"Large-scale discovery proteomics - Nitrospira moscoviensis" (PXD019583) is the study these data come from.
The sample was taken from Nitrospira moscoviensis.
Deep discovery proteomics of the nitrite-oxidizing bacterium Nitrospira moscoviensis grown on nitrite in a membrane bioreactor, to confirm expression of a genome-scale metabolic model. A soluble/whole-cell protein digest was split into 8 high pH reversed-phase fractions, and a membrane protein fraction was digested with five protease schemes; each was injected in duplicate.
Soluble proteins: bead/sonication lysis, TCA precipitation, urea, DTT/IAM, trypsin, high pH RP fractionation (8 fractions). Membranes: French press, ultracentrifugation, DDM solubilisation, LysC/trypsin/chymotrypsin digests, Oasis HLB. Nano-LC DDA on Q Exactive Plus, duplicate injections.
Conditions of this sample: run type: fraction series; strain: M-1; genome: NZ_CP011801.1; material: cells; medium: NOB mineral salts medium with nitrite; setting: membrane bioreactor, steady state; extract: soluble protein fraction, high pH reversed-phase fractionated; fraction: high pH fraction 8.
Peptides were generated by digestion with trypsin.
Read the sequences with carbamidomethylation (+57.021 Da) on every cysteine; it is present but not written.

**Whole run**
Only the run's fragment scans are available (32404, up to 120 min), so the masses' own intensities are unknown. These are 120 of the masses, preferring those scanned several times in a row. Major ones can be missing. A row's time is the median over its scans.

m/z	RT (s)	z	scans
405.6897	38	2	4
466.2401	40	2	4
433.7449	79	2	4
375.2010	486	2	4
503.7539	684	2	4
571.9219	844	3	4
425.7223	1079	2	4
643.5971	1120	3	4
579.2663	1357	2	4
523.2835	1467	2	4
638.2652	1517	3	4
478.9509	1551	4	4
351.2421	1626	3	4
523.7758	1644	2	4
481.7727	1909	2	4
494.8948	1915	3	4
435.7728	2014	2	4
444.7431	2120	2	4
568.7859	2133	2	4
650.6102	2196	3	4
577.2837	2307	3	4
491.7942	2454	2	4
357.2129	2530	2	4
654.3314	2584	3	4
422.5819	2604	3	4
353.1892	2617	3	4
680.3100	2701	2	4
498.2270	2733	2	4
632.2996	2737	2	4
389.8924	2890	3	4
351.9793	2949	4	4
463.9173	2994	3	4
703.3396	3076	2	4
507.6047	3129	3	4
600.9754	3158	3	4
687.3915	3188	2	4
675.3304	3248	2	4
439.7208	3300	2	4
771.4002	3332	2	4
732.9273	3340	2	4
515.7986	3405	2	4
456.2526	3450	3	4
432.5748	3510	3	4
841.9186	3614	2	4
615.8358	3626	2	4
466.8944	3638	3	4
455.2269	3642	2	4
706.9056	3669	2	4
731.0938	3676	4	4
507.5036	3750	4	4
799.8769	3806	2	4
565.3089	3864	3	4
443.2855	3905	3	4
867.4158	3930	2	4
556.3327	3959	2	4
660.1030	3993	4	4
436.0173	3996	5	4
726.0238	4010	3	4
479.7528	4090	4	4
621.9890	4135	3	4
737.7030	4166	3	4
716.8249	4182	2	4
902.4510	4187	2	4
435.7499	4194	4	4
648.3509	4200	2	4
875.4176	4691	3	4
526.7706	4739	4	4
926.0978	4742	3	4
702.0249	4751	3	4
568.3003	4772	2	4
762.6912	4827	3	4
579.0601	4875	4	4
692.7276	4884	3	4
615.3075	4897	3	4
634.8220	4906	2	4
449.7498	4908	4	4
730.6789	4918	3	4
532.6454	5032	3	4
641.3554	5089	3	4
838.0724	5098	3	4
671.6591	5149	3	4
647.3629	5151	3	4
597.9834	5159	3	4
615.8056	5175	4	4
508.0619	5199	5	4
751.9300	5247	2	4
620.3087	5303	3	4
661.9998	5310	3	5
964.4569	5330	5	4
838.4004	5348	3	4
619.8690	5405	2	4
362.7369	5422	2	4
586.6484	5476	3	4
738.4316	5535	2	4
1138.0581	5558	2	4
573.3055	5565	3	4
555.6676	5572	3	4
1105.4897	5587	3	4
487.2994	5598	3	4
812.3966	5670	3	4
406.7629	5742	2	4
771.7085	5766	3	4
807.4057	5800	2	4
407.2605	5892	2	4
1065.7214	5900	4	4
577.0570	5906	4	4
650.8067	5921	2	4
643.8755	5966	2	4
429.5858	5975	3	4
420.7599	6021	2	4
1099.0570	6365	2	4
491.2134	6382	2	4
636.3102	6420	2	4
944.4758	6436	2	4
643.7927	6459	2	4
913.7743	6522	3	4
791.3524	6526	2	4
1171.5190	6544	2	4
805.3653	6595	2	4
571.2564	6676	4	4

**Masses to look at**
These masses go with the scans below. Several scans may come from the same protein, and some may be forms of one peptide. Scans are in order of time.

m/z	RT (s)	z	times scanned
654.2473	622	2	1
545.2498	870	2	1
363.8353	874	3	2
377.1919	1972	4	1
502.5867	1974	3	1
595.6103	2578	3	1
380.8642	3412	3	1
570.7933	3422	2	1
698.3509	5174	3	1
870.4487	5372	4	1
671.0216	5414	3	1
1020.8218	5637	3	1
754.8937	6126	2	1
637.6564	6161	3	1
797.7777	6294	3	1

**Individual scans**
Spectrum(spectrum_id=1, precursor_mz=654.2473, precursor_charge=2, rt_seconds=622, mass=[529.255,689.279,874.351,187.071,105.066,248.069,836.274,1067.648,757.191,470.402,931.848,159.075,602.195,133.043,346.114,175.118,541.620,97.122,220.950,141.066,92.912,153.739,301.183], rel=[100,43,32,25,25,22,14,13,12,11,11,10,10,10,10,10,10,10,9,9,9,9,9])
Labelled peaks:
m/z 175.118: y1
m/z 529.255: y4
m/z 689.279: y5
m/z 874.351: y7
m/z 187.071: b2
m/z 602.195: b6-NH3
m/z 159.075: a2
m/z 248.069: int. SC
m/z 346.114: int. CGQ
m/z 133.043: imm. C(cam)
Best match: GESCGQCPPCR (99%)
From: NADH-quinone oxidoreductase, subunit F (nuoF, A0A0K2GHL7)

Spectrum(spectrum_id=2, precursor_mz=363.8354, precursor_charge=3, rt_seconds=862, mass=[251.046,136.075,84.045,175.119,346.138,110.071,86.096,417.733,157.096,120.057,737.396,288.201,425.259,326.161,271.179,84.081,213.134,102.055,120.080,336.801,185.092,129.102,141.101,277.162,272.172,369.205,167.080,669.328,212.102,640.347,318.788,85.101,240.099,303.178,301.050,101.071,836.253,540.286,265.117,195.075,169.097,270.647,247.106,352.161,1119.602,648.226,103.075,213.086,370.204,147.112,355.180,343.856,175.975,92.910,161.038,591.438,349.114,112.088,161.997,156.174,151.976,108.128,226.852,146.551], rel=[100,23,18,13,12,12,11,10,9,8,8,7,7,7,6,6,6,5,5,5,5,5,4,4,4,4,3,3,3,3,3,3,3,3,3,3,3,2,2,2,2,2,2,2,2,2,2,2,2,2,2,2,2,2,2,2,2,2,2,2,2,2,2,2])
Labelled peaks:
m/z 175.119: y1
m/z 288.201: y2
m/z 425.259: y3
m/z 213.134: y3(2+)
m/z 540.286: y4
m/z 270.647: y4(2+)
m/z 669.328: y5
m/z 326.161: y5-H2O(2+)
m/z 240.099: b2-H2O
m/z 101.071: a1
m/z 84.045: imm. E-H2O
m/z 86.096: imm. L/I
m/z 102.055: imm. E
m/z 110.071: imm. H
m/z 112.088: imm. R-NH3
m/z 136.075: imm. Y
Best match: QEYEDHIR (99%)
From: NADH-quinone oxidoreductase, subunit F (nuoF, A0A0K2GHL7)

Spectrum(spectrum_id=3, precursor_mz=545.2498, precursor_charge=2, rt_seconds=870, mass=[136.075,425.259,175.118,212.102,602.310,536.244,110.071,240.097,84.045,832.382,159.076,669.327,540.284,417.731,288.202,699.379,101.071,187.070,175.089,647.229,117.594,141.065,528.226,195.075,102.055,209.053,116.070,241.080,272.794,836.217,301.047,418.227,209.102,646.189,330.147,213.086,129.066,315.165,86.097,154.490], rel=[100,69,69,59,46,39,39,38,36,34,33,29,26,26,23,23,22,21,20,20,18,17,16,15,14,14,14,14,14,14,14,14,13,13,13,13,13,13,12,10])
The same neutral mass as scan 2, at another charge and at about the same time. The peaks in common include that scan's y1, y2, y3, y4 and y5.
Labelled peaks:
m/z 175.118: y1
m/z 288.202: y2
m/z 425.259: y3
m/z 540.284: y4
m/z 669.327: y5
m/z 832.382: y6
m/z 240.097: b2-H2O
m/z 241.080: b2-NH3
m/z 647.229: b5-H2O
m/z 101.071: a1
m/z 536.244: prec-H2O(2+)
m/z 84.045: imm. E-H2O
m/z 86.097: imm. L/I
m/z 102.055: imm. E
m/z 110.071: imm. H
m/z 136.075: imm. Y
Best match: QEYEDHIR (99%)
From: NADH-quinone oxidoreductase, subunit F (nuoF, A0A0K2GHL7)

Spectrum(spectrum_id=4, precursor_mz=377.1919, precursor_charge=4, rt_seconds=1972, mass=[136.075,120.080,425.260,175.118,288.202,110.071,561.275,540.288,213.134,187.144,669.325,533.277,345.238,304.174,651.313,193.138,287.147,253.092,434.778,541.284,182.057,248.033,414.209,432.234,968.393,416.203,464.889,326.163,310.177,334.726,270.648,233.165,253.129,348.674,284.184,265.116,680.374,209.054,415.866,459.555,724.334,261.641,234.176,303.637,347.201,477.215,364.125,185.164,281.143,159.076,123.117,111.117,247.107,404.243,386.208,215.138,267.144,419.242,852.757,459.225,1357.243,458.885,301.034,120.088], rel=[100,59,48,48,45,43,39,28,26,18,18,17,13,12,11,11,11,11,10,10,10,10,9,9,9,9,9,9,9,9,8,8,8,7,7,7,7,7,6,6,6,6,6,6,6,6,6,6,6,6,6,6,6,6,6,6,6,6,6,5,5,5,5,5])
Compared with scan 3, this peptide measures about 416.25 Da heavier. Shared peaks include scan 3's y1, y2, y3, y4 and y5.
Labelled peaks:
m/z 175.118: y1
m/z 288.202: y2
m/z 425.260: y3
m/z 213.134: y3(2+)
m/z 540.288: y4
m/z 270.648: y4(2+)
m/z 669.325: y5
m/z 415.866: y9(3+)
m/z 464.889: y10(3+)
m/z 261.641: y4-H2O(2+)
m/z 651.313: y5-H2O
m/z 326.163: y5-H2O(2+)
m/z 233.165: a2
m/z 253.092: int. DH
m/z 304.174: int. FR
m/z 414.209: int. RQE
m/z 432.234: int. FRQ
m/z 561.275: int. FRQE
m/z 110.071: imm. H
m/z 120.080: imm. F
m/z 136.075: imm. Y
m/z 416.203: y9(3+) isotope
Best match: LFRQEYEDHIR (99%)
From: NADH-quinone oxidoreductase, subunit F (nuoF, A0A0K2GHL7)

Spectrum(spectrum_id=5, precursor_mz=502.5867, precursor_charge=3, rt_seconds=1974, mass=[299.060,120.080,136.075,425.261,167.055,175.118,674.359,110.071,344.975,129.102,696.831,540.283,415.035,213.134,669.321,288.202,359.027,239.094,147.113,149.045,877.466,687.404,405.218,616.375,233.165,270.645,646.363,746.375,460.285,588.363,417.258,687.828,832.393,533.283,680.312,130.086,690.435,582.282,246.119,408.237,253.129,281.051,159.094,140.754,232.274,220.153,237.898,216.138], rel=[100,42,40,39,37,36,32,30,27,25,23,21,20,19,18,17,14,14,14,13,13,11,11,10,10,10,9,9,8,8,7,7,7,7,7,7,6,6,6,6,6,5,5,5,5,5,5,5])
Same neutral mass as scan 4, at another charge and at about the same time. The peaks in common include scan 4's y1, y2, y3, y3(2+), y4, y4(2+) and y5.
Labelled peaks:
m/z 175.118: y1
m/z 288.202: y2
m/z 425.261: y3
m/z 213.134: y3(2+)
m/z 540.283: y4
m/z 270.645: y4(2+)
m/z 669.321: y5
m/z 832.393: y6
m/z 696.831: y10(2+)
m/z 417.258: b3
m/z 674.359: b5
m/z 408.237: y3-NH3
m/z 687.828: y10-H2O(2+)
m/z 233.165: a2
m/z 646.363: a5
m/z 110.071: imm. H
m/z 120.080: imm. F
m/z 136.075: imm. Y
Best match: LFRQEYEDHIR (99%)
From: NADH-quinone oxidoreductase, subunit F (nuoF, A0A0K2GHL7)

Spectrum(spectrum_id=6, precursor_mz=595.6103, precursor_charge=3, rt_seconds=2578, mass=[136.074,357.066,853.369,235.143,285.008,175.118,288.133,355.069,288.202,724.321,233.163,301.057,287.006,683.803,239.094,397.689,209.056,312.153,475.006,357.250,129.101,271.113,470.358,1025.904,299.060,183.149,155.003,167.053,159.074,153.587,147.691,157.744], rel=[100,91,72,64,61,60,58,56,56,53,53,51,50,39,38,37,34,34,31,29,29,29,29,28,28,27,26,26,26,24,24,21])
Labelled peaks:
m/z 175.118: y1
m/z 724.321: y5
m/z 853.369: y6
m/z 683.803: y10(2+)
m/z 159.074: b2
m/z 288.133: b3-H2O
m/z 136.074: imm. Y
Best match: ASFIYVNHEYQEER (90%)
From: NADH-quinone oxidoreductase, subunit F (nuoF, A0A0K2GHL7)

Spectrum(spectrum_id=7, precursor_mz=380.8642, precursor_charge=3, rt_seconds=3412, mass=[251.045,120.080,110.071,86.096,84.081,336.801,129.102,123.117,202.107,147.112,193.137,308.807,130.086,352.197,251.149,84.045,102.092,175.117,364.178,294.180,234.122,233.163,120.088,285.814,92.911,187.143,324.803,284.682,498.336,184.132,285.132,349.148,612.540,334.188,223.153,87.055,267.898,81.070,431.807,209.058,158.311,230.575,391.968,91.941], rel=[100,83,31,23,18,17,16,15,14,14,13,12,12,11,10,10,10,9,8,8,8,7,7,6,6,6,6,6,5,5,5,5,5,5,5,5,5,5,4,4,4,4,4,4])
Labelled peaks:
m/z 147.112: y1
m/z 294.180: y2
m/z 352.197: b3
m/z 129.102: y1-H2O
m/z 130.086: y1-NH3
m/z 334.188: b3-H2O
m/z 187.143: a2
m/z 349.148: int. FSN
m/z 84.081: imm. K-NH3
m/z 86.096: imm. L/I
m/z 87.055: imm. N
m/z 110.071: imm. H
m/z 120.080: imm. F
Best match: TLHFSNFFK (90%)
From: NADH-quinone oxidoreductase, subunit F (nuoF, A0A0K2GHL7)

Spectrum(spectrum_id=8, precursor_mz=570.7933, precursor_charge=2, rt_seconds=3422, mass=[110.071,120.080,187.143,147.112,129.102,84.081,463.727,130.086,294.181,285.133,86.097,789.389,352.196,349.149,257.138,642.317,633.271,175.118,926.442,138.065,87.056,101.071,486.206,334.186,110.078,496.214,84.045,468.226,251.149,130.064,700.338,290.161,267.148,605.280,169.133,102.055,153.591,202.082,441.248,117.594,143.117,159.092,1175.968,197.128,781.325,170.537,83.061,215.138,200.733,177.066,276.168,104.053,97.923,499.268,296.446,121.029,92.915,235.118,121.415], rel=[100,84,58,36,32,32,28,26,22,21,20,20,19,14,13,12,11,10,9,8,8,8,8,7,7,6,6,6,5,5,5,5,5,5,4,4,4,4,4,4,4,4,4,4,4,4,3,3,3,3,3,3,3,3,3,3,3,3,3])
The same neutral mass as scan 7, in a different charge state and at about the same time. Shared peaks include that scan's b3, y1 and y2.
Labelled peaks:
m/z 147.112: y1
m/z 294.181: y2
m/z 441.248: y3
m/z 642.317: y5
m/z 789.389: y6
m/z 926.442: y7
m/z 463.727: y7(2+)
m/z 215.138: b2
m/z 352.196: b3
m/z 499.268: b4
m/z 700.338: b6
m/z 129.102: y1-H2O
m/z 130.086: y1-NH3
m/z 276.168: y2-H2O
m/z 197.128: b2-H2O
m/z 334.186: b3-H2O
m/z 187.143: a2
m/z 202.082: int. SN
m/z 251.149: int. LH
m/z 257.138: int. HF-CO
m/z 285.133: int. HF
m/z 349.149: int. FSN
m/z 486.206: int. HFSN
m/z 496.214: int. FSNF
m/z 84.081: imm. K-NH3
m/z 86.097: imm. L/I
m/z 87.056: imm. N
m/z 110.071: imm. H
m/z 120.080: imm. F
Best match: TLHFSNFFK (99%)
From: NADH-quinone oxidoreductase, subunit F (nuoF, A0A0K2GHL7)

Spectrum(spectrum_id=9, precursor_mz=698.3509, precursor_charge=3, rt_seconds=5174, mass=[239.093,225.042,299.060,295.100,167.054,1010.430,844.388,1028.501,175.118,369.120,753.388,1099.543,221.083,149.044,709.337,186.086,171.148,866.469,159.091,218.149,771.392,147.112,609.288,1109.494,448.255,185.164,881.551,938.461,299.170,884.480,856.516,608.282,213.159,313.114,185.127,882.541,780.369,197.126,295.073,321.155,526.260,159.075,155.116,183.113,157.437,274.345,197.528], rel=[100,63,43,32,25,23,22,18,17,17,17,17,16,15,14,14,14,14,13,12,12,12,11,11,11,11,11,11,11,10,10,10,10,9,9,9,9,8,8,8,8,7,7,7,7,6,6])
Labelled peaks:
m/z 147.112: y1
m/z 218.149: y2
m/z 448.255: y4
m/z 608.282: y5
m/z 709.337: y6
m/z 780.369: y7
m/z 1010.430: y9
m/z 1109.494: y10
m/z 771.392: b10
m/z 884.480: b11
m/z 526.260: b7-H2O
m/z 753.388: b10-H2O
m/z 866.469: b11-H2O
m/z 609.288: y5 isotope
Best match: AGTGLGSAGVIVVDDATCMVAK with an M+1 precursor (90%)
From: NADH-quinone oxidoreductase, subunit F (nuoF, A0A0K2GHL7)

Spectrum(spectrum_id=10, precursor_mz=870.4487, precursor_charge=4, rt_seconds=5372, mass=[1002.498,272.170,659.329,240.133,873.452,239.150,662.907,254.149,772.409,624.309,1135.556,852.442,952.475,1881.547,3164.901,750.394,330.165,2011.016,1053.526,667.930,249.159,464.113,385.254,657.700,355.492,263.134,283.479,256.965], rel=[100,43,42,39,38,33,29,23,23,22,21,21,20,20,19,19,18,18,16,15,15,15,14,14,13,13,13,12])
Labelled peaks:
m/z 272.170: y2
m/z 385.254: y3
m/z 659.329: y5
m/z 330.165: y5(2+)
m/z 772.409: y6
m/z 873.452: y7
m/z 1002.498: y8
m/z 239.150: b2-H2O
m/z 240.133: b2-NH3
Best match: QKPPFYPTDFGLYGKPTLVNNVETLCNIPR (60%)
From: NADH-quinone oxidoreductase, subunit F (nuoF, A0A0K2GHL7), if the peptide is right

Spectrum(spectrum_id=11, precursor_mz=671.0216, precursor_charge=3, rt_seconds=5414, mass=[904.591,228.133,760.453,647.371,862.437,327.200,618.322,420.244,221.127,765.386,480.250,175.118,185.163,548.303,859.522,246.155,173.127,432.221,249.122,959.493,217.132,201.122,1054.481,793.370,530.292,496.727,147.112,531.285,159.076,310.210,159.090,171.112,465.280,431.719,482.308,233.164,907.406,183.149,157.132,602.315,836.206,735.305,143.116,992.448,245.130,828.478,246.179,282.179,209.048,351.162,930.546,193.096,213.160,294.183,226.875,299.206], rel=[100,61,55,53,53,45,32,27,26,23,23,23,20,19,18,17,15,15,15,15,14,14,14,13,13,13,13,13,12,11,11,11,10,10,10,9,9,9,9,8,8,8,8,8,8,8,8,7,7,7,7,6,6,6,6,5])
Labelled peaks:
m/z 147.112: y1
m/z 246.179: y2
m/z 420.244: y4
m/z 548.303: y5
m/z 647.371: y6
m/z 760.453: y7
m/z 859.522: y8
m/z 930.546: y9
m/z 159.076: b2
m/z 530.292: y5-H2O
m/z 735.305: b7-H2O
m/z 992.448: b10-H2O
Best match: GTGYCTLVTGAAVLVQSSVK (90%)
From: NADH-quinone oxidoreductase, subunit F (nuoF, A0A0K2GHL7)

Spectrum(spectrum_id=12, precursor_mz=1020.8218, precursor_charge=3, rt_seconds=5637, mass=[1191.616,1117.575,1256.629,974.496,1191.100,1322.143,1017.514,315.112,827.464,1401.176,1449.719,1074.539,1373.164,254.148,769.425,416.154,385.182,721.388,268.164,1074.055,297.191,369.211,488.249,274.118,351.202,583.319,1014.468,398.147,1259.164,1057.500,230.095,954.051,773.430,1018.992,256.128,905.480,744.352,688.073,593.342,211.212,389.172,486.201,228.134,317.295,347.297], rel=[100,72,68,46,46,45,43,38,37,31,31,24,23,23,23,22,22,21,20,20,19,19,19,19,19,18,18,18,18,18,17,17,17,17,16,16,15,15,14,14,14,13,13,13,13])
Labelled peaks:
m/z 773.430: y7
m/z 1449.719: y13
m/z 1017.514: y19(2+)
m/z 1074.055: y20(2+)
m/z 1117.575: y21(2+)
m/z 1191.100: y22(2+)
m/z 1256.629: y23(2+)
m/z 1322.143: y24(2+)
m/z 1401.176: y26(2+)
m/z 315.112: b3
m/z 416.154: b4
m/z 398.147: b4-H2O
m/z 230.095: a2
m/z 1014.468: prec-NH3(3+)
m/z 228.134: int. GAV
m/z 254.148: int. PGV
m/z 256.128: int. PGT
Best match: CPGTMMFSLSGAVNRPGVYEMPMGVTIR with an M+2 precursor (90%)
From: NADH-quinone oxidoreductase, subunit F (nuoF, A0A0K2GHL7)

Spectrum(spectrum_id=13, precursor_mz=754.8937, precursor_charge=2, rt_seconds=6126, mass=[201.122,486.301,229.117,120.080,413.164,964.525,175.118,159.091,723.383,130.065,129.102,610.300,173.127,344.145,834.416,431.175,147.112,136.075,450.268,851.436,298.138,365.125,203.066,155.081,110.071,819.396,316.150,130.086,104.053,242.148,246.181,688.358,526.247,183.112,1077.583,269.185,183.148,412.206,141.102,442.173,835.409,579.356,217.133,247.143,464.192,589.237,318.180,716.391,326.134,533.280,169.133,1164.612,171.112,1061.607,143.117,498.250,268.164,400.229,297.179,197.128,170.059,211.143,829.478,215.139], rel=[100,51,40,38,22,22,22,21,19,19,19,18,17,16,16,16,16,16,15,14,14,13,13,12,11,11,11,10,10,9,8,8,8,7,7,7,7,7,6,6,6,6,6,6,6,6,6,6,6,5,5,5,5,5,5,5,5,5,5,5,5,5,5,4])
Labelled peaks:
m/z 147.112: y1
m/z 246.181: y2
m/z 450.268: y4
m/z 610.300: y5
m/z 723.383: y6
m/z 851.436: y7
m/z 964.525: y8
m/z 229.117: b2
m/z 344.145: b3
m/z 431.175: b4
m/z 129.102: y1-H2O
m/z 130.086: y1-NH3
m/z 834.416: y7-NH3
m/z 688.358: y12-NH3(2+)
m/z 326.134: b3-H2O
m/z 413.164: b4-H2O
m/z 526.247: b5-H2O
m/z 201.122: a2
m/z 316.150: a3
m/z 203.066: int. DS
m/z 242.148: int. LQ
m/z 247.143: int. FV
m/z 365.125: int. CGF
m/z 464.192: int. CGFV
m/z 120.080: imm. F
Best match: DLDSLLQLCGFVK with an M+1 precursor (99%)
From: NADH-quinone oxidoreductase, subunit F (nuoF, A0A0K2GHL7)

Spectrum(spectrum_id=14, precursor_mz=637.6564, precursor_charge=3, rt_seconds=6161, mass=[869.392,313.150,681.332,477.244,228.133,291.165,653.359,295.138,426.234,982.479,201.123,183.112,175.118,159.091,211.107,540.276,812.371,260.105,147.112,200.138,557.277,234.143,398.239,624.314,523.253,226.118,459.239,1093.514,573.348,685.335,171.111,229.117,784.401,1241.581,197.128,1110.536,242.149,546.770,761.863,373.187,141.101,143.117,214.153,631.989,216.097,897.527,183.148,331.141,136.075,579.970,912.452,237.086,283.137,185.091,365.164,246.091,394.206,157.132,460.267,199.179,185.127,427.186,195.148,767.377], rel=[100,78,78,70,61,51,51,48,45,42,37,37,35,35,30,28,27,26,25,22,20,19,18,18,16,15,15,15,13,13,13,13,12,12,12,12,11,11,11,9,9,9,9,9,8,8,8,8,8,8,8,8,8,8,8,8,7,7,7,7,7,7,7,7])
Labelled peaks: -
Best match: no confident match

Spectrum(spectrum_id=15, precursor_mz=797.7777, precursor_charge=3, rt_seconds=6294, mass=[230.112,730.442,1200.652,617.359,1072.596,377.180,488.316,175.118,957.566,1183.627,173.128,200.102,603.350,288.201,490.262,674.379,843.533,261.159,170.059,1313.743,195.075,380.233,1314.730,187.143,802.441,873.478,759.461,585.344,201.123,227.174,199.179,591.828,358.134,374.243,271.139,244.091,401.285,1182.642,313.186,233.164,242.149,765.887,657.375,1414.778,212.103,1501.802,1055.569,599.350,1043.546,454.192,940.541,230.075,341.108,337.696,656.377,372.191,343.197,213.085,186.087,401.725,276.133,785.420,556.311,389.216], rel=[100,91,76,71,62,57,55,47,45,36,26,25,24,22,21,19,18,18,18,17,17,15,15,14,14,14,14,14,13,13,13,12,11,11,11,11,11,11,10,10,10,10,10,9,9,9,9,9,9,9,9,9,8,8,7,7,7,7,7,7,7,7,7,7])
Labelled peaks: -
Best match: no peptide assigned

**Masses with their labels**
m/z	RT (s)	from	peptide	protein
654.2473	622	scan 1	GESCGQCPPCR	nuoF
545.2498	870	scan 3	QEYEDHIR	nuoF
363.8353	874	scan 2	QEYEDHIR	nuoF
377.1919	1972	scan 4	LFRQEYEDHIR	nuoF
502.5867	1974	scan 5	LFRQEYEDHIR	nuoF
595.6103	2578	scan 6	ASFIYVNHEYQEER	nuoF
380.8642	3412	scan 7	TLHFSNFFK	nuoF
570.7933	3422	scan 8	TLHFSNFFK	nuoF
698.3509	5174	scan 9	AGTGLGSAGVIVVDDATCMVAK with an M+1 precursor	nuoF
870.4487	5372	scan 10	QKPPFYPTDFGLYGKPTLVNNVETLCNIPR (uncertain)	nuoF, if the peptide is right
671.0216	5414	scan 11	GTGYCTLVTGAAVLVQSSVK	nuoF
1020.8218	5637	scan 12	CPGTMMFSLSGAVNRPGVYEMPMGVTIR with an M+2 precursor	nuoF
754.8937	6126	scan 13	DLDSLLQLCGFVK with an M+1 precursor	nuoF
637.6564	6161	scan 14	no label	-
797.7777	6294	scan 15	no label	-

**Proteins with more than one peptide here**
- Scans 1, 2, 3, 4, 5, 6, 7, 8, 9, 11, 12 and 13: 9 peptides of NADH-quinone oxidoreductase, subunit F (nuoF, A0A0K2GHL7). These scans cover residues 120-133, 238-265, 311-352 and 374-417 of its 430 residues. Scan 10 may belong here too.